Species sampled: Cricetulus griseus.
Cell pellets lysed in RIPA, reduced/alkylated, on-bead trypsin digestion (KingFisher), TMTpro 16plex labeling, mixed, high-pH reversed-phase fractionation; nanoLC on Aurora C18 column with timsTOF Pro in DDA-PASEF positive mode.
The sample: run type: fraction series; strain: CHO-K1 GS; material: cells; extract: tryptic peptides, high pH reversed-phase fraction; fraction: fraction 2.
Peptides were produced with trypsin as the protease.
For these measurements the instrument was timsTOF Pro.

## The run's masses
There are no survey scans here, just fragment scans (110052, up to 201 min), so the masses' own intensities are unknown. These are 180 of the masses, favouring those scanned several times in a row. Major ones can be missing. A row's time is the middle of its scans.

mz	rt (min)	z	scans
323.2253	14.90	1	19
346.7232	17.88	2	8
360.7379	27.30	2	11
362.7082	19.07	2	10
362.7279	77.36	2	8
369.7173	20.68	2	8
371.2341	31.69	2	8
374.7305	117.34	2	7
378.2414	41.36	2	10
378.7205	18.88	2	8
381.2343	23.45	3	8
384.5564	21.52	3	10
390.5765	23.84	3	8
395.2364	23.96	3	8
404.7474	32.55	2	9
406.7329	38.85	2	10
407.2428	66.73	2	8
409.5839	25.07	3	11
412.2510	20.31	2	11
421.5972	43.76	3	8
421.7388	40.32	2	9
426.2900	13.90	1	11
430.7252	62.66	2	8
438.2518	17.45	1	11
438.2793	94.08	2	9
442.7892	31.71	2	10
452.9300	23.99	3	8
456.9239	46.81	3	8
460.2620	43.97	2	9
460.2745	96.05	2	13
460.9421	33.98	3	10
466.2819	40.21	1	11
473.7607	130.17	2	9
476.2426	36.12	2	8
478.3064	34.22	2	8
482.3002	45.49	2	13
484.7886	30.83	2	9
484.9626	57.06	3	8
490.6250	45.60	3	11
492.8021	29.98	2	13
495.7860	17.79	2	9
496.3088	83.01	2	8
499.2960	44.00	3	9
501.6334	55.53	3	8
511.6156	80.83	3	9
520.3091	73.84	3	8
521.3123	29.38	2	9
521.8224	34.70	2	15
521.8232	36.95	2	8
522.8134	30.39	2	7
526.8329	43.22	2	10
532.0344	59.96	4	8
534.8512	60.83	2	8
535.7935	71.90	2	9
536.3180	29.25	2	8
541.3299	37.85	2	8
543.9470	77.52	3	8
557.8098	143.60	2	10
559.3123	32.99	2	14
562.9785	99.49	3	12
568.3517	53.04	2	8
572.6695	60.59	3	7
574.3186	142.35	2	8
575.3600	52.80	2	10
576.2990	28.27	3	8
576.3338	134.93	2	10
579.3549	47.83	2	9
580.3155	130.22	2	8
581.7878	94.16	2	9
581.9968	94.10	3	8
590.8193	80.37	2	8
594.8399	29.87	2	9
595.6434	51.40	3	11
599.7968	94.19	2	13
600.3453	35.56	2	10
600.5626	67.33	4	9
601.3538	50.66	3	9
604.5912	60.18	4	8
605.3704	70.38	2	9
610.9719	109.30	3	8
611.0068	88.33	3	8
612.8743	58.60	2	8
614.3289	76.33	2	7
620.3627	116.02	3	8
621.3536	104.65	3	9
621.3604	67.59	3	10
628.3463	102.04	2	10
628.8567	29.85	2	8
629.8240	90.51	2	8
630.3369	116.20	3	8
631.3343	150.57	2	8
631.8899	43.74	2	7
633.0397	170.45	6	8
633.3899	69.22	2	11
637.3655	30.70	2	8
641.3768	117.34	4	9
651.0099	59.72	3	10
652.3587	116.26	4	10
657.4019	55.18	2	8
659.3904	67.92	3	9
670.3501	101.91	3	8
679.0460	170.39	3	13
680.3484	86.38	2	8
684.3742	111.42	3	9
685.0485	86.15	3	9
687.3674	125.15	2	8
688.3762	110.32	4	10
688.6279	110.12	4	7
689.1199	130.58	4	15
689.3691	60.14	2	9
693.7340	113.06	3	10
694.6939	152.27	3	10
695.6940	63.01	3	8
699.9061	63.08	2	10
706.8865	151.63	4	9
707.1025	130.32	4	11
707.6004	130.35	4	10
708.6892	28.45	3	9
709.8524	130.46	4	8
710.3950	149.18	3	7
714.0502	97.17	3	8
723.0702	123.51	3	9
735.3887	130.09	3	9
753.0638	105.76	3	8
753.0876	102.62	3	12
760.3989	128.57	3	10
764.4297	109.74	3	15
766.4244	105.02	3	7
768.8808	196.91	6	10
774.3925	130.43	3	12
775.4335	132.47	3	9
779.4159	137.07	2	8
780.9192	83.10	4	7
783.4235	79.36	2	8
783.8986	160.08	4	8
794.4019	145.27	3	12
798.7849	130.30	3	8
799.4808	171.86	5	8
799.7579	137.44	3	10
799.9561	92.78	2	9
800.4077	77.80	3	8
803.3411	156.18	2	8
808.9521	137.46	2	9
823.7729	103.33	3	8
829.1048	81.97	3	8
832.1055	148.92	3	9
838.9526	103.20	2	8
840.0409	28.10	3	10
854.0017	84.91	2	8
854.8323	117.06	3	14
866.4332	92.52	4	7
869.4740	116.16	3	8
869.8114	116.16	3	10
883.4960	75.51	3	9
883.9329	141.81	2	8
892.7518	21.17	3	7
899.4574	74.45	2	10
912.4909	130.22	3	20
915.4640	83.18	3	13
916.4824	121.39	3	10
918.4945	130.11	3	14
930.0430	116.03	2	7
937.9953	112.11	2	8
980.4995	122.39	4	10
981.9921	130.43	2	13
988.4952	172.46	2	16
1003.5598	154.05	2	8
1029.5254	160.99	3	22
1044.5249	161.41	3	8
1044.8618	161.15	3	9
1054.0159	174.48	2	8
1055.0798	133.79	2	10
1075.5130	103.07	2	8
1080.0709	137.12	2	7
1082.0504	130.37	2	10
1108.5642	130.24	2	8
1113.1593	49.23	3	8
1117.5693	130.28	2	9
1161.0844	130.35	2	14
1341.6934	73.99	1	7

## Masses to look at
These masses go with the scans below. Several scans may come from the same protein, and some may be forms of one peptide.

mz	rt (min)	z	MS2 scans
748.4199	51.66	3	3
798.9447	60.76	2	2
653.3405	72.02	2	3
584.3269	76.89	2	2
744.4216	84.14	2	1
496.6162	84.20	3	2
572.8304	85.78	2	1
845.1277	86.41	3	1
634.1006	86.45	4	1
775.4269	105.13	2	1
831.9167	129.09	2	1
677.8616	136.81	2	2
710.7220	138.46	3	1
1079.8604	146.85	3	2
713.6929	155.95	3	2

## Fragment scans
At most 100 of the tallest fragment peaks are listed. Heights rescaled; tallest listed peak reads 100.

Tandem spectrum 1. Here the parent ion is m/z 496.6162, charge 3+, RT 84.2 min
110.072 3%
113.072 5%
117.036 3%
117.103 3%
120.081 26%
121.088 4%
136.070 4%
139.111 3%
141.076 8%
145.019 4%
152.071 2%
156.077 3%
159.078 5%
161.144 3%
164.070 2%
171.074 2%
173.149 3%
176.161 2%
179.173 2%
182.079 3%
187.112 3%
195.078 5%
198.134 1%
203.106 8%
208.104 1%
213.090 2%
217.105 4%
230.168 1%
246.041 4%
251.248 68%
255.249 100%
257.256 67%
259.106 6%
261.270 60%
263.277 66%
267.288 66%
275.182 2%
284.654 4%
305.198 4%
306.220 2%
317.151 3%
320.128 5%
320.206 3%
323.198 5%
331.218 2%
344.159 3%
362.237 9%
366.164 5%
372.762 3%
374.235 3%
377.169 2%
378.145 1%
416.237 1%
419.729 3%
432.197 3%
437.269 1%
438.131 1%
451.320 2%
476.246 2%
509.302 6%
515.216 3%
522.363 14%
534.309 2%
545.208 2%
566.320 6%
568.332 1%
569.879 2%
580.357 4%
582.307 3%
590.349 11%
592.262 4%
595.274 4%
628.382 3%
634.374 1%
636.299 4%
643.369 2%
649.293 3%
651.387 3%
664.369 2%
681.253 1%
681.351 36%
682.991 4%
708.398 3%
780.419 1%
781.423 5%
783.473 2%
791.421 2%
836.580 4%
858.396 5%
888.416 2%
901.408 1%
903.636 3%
Rank 1: (tmtpro)-GFGDVGEAK(tmtpro)
Posterior probability: 90%
Ions assigned:
mz,ion
681.351,b4
120.081,imm F
522.363,y2
362.237,b1
566.320,b3
509.302,b2
651.387,y3
451.320,y1
634.374,y3-NH3
780.419,b5

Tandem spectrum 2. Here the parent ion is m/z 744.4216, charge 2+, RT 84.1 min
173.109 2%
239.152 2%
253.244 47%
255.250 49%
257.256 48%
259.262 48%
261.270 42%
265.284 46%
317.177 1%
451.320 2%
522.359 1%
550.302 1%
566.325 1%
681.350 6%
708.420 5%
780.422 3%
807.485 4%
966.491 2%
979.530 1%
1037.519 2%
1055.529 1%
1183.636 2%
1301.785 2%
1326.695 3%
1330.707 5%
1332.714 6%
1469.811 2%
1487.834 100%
The same neutral mass as scan 1, at another charge and at about the same time. Recurring here: that scan's b3, b4, b5, y1 and y2.
Rank 1: (tmtpro)-GFGDVGEAK(tmtpro)
Posterior probability: 90%
Ions assigned:
mz,ion
1487.834,p
681.350,b4
708.420,y4
807.485,y5
780.422,b5
966.491,b7
451.320,y1
1037.519,b8
979.530,y7
522.359,y2
566.325,b3

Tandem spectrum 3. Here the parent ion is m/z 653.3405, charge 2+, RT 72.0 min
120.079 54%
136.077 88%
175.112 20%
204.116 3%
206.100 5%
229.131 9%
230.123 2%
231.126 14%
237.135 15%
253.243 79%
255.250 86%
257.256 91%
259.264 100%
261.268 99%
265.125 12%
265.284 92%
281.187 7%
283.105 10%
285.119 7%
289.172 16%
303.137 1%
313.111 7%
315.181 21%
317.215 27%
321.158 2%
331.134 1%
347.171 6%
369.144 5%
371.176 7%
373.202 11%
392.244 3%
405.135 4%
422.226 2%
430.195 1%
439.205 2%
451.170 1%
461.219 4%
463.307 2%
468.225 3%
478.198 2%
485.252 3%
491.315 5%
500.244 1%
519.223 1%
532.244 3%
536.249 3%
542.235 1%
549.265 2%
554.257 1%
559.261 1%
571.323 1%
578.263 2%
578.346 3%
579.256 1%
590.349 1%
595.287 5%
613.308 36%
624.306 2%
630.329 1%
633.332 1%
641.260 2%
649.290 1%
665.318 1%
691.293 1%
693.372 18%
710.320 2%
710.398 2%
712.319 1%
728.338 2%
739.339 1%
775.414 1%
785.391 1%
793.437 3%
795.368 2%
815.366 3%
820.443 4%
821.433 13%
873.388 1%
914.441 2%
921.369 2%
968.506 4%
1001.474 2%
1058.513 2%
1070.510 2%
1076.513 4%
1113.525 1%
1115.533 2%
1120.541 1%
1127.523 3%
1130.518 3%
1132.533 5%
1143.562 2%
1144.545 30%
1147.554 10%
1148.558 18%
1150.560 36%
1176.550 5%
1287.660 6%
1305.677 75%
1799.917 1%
Rank 1: (tmtpro)-SVSDQFYR
Posterior probability: 99%
Ions assigned:
mz,ion
136.077,imm Y
1305.677,p
120.079,imm F
613.308,y4
693.372,b4
821.433,b5
491.315,b2
968.506,b6
578.346,b3
793.437,a5
815.366,y6
468.225,y3-NH3
485.252,y3
392.244,b1
914.441,y7
728.338,y5
321.158,y2-NH3
710.320,y5-H2O

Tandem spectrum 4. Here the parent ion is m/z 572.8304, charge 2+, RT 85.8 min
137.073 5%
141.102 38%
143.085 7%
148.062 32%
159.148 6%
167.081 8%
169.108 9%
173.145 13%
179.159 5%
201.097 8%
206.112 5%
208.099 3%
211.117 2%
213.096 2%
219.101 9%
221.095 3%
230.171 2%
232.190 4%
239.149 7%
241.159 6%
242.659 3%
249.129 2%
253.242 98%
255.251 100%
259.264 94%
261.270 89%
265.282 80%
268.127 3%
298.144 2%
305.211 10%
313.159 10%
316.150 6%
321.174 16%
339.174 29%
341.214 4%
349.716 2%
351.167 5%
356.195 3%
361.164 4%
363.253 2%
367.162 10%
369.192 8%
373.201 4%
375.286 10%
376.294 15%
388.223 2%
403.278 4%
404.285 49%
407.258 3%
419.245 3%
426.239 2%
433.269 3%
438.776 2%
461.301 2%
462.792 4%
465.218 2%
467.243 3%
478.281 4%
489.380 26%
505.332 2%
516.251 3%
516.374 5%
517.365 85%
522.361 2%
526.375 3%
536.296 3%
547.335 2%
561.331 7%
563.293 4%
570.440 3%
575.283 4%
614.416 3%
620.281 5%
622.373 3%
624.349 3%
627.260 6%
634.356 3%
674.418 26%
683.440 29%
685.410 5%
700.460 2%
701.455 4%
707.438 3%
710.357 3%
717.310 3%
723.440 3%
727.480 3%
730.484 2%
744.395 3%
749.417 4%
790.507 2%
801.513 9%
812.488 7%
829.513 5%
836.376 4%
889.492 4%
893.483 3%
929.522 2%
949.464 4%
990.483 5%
Rank 1: (tmtpro)-VIPSQPAE
Posterior probability: 99%
Ions assigned:
mz,ion
517.365,b2
404.285,b1
148.062,y1
683.440,b4-H2O
489.380,a2
376.294,a1
801.513,a5
219.101,y2
812.488,b5-NH3
316.150,y3
829.513,b5
701.455,b4
614.416,b3
298.144,y3-H2O
426.239,int. IPSQ

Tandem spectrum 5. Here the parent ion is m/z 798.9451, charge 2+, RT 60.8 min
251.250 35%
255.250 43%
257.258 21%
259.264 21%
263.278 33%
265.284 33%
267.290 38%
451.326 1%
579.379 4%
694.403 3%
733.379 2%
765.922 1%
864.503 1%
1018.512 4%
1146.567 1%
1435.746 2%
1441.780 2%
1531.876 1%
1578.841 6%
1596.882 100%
Rank 1: (tmtpro)-GQENGLDGAK(tmtpro)
Posterior probability: 90%
Ions assigned:
mz,ion
1596.882,p
1018.512,b7
579.379,y3
694.403,y4
733.379,b4
451.326,y1
864.503,y6
1146.567,b9

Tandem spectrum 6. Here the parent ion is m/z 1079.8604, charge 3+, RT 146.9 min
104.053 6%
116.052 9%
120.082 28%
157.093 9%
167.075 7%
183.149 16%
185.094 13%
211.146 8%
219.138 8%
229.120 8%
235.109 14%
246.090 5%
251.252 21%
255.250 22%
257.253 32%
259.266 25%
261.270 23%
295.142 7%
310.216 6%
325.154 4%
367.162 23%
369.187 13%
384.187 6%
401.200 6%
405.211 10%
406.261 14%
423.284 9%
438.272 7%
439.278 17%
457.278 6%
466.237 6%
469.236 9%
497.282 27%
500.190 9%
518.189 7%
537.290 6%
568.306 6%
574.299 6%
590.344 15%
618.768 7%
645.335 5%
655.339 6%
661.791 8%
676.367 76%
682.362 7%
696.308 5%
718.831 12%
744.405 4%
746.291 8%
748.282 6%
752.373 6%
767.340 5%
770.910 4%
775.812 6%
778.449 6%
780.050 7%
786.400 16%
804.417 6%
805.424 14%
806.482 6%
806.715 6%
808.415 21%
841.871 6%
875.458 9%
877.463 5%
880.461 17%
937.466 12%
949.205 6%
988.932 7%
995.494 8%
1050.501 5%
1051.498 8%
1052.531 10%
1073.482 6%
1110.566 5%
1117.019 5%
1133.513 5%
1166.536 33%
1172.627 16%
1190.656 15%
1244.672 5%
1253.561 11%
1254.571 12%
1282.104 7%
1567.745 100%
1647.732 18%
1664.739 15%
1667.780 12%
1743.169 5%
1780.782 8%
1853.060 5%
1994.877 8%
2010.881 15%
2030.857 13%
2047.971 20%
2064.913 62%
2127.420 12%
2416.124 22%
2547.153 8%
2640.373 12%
Rank 1: (tmtpro)-TPSSMENDSSNLDPSQAPSLAQPLVFSN
Posterior probability: 99%
Ions assigned:
mz,ion
1567.745,b12
676.367,y6
1166.536,b8
120.082,imm F
367.162,y3
2416.124,b21-H2O
808.415,b5
786.400,y7-H2O
1172.627,y11
590.344,b3
1664.739,b13-H2O
406.261,b1
1254.571,b9+i
937.466,b6
1253.561,b9
875.458,y8
1994.877,b16
1051.498,b7
438.272,int. QPLV
104.053,imm M
804.417,y7
457.278,int. PLVF
466.237,y4
384.187,int. PSQA

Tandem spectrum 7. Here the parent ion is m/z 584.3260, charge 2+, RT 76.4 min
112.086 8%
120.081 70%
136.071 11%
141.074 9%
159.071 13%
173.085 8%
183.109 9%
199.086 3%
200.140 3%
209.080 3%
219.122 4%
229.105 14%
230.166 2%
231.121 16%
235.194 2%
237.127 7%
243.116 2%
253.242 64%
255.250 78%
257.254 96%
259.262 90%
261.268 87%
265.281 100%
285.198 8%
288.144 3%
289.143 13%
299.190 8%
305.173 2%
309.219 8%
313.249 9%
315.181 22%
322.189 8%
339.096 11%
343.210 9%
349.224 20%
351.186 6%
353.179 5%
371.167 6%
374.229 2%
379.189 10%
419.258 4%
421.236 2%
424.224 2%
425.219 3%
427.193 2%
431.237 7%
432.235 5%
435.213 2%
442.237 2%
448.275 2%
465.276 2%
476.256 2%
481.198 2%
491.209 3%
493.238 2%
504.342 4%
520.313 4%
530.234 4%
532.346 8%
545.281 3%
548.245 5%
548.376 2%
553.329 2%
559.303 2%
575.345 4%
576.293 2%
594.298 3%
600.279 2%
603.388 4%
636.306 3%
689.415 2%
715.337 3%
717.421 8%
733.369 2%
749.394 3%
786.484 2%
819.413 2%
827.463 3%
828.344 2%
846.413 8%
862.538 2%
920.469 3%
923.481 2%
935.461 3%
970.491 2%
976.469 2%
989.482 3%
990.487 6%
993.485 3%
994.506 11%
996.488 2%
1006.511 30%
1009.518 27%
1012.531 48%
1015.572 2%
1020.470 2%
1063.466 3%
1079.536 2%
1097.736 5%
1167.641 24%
Rank 1: (tmtpro)-NLANEFR
Posterior probability: 90%
Ions assigned:
mz,ion
120.081,imm F
1167.641,p
112.086,imm R-NH3
532.346,b2
322.189,y2
717.421,b4
548.245,y4-NH3
603.388,b3
504.342,a2
419.258,b1
749.394,y6
636.306,y5

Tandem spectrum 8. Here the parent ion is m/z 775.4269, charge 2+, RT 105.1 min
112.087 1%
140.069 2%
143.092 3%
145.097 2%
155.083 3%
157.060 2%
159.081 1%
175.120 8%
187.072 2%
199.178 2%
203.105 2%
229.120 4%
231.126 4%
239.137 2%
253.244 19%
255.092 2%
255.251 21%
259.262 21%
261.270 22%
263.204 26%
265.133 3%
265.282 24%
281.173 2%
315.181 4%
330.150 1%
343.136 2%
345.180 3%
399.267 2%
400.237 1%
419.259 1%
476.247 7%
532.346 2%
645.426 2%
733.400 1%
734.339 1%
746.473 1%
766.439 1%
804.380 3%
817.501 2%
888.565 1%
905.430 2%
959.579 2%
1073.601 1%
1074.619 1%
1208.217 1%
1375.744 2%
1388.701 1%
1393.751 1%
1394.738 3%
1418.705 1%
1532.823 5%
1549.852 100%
Rank 1: (tmtpro)-NLLTAAADATER
Posterior probability: 90%
Ions assigned:
mz,ion
1549.852,p
175.120,y1
476.247,y4
804.380,y8
905.430,y9
645.426,b3
959.579,b7
1375.744,b11
817.501,b5
532.346,b2
112.087,imm R-NH3
1074.619,b8
419.259,b1
746.473,b4
888.565,b6

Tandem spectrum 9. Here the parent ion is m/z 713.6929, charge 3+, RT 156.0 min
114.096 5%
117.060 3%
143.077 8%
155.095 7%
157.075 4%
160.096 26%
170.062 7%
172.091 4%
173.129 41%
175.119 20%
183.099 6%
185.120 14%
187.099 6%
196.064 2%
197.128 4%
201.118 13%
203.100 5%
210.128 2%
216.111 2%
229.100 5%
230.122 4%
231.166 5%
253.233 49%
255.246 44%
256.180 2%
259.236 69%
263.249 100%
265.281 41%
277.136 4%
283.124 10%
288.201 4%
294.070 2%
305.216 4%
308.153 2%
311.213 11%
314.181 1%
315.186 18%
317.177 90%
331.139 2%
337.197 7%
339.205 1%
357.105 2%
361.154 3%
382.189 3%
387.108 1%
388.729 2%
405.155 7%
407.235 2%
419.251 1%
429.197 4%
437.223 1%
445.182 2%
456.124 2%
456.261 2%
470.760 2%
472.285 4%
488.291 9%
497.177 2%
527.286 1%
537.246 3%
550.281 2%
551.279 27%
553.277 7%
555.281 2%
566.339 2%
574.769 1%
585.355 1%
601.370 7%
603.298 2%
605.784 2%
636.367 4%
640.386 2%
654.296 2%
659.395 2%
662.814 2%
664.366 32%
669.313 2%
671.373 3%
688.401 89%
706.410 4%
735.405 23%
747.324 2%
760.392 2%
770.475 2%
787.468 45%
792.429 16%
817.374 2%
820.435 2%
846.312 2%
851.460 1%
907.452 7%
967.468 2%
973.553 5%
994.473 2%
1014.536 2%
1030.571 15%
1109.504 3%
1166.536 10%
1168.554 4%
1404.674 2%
Rank 1: (tmtpro)-MDLAGDSDGWVSLAELR
Posterior probability: 99%
Ions assigned:
mz,ion
688.401,y6
787.468,y7
664.366,b3
551.279,b2
735.405,b4
175.119,y1
792.429,b5
1030.571,y9
1166.536,b9
488.291,y4
907.452,b6
601.370,y5
973.553,y8
288.201,y2
636.367,a3
305.216,whole tag
1109.504,b8
671.373,y6-NH3
1404.674,y13
994.473,b7

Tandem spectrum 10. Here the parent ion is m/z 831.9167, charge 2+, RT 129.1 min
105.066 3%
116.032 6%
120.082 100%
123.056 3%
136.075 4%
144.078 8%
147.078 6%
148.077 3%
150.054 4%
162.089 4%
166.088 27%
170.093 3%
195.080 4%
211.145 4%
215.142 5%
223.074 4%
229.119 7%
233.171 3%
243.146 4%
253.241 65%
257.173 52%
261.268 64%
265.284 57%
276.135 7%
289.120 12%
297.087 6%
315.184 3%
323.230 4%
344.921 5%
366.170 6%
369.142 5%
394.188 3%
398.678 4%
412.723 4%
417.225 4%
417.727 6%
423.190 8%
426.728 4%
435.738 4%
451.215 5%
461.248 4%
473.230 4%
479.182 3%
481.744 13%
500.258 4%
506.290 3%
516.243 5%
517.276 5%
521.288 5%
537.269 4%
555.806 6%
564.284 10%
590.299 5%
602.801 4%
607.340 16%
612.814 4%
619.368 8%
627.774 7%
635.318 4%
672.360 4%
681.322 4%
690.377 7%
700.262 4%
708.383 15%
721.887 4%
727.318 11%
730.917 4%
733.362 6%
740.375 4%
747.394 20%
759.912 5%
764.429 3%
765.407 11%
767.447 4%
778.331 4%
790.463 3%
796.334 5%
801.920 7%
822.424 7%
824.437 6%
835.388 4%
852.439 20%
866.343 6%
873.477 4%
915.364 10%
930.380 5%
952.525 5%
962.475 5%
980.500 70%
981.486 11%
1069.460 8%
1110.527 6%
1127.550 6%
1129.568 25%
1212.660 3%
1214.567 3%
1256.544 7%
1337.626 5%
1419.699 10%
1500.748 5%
Rank 1: (tmtpro)-GGSTTGSQFLEQF
Posterior probability: 99%
Ions assigned:
mz,ion
120.082,imm F
980.500,b8
166.088,y1
747.394,b6-H2O
852.439,b7
607.340,b4
708.383,b5
765.407,b6
423.190,y3
276.135,y2-H2O
690.377,b5-H2O
1127.550,b9
1110.527,b9-NH3
962.475,b8-H2O
506.290,b3
148.077,y1-H2O

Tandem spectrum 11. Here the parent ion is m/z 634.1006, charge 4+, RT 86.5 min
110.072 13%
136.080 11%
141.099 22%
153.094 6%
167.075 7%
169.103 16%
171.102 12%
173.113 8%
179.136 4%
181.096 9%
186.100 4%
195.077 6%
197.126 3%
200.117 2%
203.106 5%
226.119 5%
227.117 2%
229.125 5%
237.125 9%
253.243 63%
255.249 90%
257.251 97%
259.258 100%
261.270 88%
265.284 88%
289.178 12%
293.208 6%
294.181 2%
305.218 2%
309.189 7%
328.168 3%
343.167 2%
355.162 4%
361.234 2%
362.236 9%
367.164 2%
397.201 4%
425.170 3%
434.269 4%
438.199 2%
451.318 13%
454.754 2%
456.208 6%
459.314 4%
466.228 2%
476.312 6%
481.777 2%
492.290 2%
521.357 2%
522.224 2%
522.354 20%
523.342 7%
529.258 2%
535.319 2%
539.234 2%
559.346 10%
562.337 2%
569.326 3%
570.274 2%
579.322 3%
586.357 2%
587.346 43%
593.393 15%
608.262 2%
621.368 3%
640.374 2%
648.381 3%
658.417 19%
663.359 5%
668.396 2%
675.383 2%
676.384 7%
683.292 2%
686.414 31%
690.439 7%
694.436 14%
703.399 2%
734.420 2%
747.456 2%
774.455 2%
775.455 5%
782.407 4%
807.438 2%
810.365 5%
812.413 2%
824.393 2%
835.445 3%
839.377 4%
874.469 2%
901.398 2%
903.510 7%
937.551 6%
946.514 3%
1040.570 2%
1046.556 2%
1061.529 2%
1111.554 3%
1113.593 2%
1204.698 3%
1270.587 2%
Rank 1: (tmtpro)-GPQVPAGEPTQETSGVTAAK(tmtpro)
Posterior probability: 90%
Ions assigned:
mz,ion
587.346,b3
686.414,b4
522.354,y2
658.417,a4
593.393,y3
694.436,y4
451.318,y1
559.346,a3
362.236,b1
937.551,y7
569.326,b3-H2O
668.396,b4-H2O
1040.570,b8

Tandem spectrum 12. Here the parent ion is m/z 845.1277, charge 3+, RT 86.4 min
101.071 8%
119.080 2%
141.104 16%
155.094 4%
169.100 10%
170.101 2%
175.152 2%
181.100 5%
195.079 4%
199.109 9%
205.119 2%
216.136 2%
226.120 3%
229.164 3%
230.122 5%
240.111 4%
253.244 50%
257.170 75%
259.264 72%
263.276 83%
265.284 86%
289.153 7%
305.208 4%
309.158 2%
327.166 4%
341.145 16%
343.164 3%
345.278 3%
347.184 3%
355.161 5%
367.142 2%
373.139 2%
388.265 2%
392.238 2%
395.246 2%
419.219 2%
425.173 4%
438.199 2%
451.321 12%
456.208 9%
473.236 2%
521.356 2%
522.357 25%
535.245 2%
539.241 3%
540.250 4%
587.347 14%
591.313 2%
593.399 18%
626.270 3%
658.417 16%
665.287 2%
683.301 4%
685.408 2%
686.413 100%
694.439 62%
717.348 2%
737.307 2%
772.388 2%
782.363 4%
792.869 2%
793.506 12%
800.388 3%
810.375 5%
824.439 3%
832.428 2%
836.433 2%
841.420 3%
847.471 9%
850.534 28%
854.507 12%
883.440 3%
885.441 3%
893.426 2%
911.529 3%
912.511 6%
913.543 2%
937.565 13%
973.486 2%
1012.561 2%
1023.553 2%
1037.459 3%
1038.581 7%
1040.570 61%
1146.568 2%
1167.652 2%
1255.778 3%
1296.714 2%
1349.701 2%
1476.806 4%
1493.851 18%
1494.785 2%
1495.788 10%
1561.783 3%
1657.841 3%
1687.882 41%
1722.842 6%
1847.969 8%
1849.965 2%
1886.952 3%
The same neutral mass as scan 11, at another charge and at about the same time. Recurring here: that scan's b3, b4, b8, y1, y2, y3, y4 and y7.
Rank 1: (tmtpro)-GPQVPAGEPTQETSGVTAAK(tmtpro)
Posterior probability: 99%
Ions assigned:
mz,ion
686.413,b4
694.439,y4
1040.570,b8
850.534,y6
522.357,y2
593.399,y3
658.417,a4
587.347,b3
937.565,y7
793.506,y5
451.321,y1
854.507,b6
456.208,int. EPTQ
1847.969,y16
101.071,imm Q
355.161,int. PAGE
327.166,int. PTQ
911.529,b7
226.120,int. PAG
309.158,int. PTQ-H2O
1023.553,b8-NH3
1349.701,b11-NH3
1167.652,y9

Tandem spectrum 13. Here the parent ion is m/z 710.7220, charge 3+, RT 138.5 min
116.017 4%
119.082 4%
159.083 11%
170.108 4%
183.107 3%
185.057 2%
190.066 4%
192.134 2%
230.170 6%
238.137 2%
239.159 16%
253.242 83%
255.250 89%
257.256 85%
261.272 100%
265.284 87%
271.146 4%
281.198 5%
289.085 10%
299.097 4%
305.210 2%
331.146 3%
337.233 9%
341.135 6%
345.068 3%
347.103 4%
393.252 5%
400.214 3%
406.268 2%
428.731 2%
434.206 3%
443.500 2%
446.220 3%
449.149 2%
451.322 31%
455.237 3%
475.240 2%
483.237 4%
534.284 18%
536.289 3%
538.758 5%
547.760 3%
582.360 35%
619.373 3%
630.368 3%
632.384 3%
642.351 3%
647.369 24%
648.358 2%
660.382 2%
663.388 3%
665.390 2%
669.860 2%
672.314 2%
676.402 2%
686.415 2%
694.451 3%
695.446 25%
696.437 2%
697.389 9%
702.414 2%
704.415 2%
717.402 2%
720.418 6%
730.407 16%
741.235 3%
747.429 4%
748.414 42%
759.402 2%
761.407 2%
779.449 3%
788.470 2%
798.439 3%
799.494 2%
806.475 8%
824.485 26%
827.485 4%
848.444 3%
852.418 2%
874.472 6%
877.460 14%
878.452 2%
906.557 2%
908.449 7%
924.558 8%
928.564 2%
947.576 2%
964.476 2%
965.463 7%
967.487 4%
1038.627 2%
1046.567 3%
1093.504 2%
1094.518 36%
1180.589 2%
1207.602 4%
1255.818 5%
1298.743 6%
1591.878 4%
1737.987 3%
Rank 1: (tmtpro)-NDLTC(cam)GEIVELMK(tmtpro)
Posterior probability: 99%
Ions assigned:
mz,ion
748.414,b4
1094.518,b7
582.360,y2
451.322,y1
824.485,y4
695.446,y3
647.369,b3
534.284,b2
730.407,b4-H2O
806.475,y4-H2O
908.449,b5
965.463,b6
720.418,a4
1207.602,b8
347.103,int. C(cam)GE
619.373,a3

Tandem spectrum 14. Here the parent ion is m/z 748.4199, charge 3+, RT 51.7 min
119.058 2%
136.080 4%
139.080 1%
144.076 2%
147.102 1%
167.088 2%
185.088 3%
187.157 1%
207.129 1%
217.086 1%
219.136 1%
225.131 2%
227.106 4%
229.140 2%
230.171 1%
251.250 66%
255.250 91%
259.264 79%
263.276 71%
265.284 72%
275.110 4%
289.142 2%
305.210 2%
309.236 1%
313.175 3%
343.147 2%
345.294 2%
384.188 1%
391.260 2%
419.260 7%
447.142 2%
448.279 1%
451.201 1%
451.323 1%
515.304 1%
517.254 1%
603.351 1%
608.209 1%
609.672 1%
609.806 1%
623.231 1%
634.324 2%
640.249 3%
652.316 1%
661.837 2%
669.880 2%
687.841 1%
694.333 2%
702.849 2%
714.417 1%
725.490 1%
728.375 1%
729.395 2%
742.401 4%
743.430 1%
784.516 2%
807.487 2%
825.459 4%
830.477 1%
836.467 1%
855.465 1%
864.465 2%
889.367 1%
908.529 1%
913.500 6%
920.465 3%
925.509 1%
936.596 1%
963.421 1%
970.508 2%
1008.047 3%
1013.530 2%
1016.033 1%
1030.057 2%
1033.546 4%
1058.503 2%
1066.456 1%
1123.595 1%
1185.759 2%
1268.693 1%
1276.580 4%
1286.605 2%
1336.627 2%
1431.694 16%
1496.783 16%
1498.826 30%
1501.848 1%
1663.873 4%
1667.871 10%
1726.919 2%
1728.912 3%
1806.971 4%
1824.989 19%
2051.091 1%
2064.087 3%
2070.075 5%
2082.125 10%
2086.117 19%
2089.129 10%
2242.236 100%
Rank 1: (tmtpro)-NPPENSDSGTGK(tmtpro)K(tmtpro)
Posterior probability: 90%
Ions assigned:
mz,ion
1824.989,y12
419.260,b1
742.401,b4
1806.971,y12-H2O
864.465,y11^2
1185.759,y6
1058.503,b7
391.260,a1
1286.605,b10-NH3
855.465,y11-H2O^2
451.323,y1
1501.848,y9

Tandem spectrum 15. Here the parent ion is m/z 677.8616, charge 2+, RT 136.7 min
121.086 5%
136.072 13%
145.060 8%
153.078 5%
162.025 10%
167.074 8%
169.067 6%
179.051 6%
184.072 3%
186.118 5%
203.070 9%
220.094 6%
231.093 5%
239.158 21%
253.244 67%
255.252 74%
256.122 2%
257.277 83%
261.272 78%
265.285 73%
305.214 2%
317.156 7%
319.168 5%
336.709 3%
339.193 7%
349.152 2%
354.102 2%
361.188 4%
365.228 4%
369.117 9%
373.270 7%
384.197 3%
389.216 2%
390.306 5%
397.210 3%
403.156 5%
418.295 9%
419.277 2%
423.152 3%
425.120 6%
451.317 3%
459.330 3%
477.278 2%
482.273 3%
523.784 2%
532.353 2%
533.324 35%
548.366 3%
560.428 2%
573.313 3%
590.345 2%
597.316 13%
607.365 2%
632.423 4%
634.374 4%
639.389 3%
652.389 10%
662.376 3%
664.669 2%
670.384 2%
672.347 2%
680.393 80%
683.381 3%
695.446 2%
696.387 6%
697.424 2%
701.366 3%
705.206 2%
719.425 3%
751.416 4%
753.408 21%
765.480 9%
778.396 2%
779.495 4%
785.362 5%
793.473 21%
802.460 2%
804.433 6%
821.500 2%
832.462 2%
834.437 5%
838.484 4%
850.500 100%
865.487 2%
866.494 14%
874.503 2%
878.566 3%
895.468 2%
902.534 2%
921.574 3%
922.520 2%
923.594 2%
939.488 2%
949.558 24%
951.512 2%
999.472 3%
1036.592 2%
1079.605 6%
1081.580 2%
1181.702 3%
Rank 1: (tmtpro)-LDFIGVEGSN
Posterior probability: 98%
Ions assigned:
mz,ion
850.500,b5
680.393,b3
533.324,b2
949.558,b6
793.473,b4
652.389,a3
765.480,a4
203.070,y2-NH3
418.295,b1
220.094,y2
390.306,a1
662.376,b3-H2O
921.574,a6
305.214,whole tag

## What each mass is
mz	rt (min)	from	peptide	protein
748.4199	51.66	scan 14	(tmtpro)-NPPENSDSGTGK(tmtpro)K(tmtpro)	Eif5
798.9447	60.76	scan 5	(tmtpro)-GQENGLDGAK(tmtpro)	Ubap2l
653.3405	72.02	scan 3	(tmtpro)-SVSDQFYR	Eif5
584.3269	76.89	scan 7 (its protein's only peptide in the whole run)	(tmtpro)-NLANEFR	EEF1AKMT1 (rests on one peptide)
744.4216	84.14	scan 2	(tmtpro)-GFGDVGEAK(tmtpro)	Ubap2l
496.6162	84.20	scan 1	(tmtpro)-GFGDVGEAK(tmtpro)	Ubap2l
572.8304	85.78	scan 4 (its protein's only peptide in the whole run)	(tmtpro)-VIPSQPAE	Osbpl11 (rests on one peptide)
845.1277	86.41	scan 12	(tmtpro)-GPQVPAGEPTQETSGVTAAK(tmtpro)	Plexin-B3 (A0A061HZF0)
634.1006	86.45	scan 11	(tmtpro)-GPQVPAGEPTQETSGVTAAK(tmtpro)	Plexin-B3 (A0A061HZF0)
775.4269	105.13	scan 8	(tmtpro)-NLLTAAADATER	Plexin-B3 (A0A061HZF0)
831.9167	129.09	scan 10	(tmtpro)-GGSTTGSQFLEQF	Ubap2l
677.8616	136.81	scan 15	(tmtpro)-LDFIGVEGSN	Ubap2l
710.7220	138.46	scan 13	(tmtpro)-NDLTC(cam)GEIVELMK(tmtpro)	CASP 3
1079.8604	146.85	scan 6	(tmtpro)-TPSSMENDSSNLDPSQAPSLAQPLVFSN	Ubap2l
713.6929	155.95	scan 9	(tmtpro)-MDLAGDSDGWVSLAELR	Reticulocalbin-3 (A0A8C2LGE9)

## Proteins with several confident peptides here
- Scans 1, 2, 5, 6, 10 and 15: 5 peptides of Ubiquitin-associated protein 2-like isoform X29 (Ubap2l, A0A9J7JBD5). These scans cover residues 163-172, 247-256, 322-349 and 376-397 of its 1135 residues.
- Scans 3 and 14: 2 peptides of Eukaryotic translation initiation factor 5 (Eif5, A0A3L7HLB9). These scans cover residues 8-15 and 144-156 of its 430 residues.
- Scans 8, 11 and 12: 2 peptides of Plexin-B3 (H671_xg20657, A0A061HZF0). These scans cover residues 45-64 and 390-401 of its 3189 residues.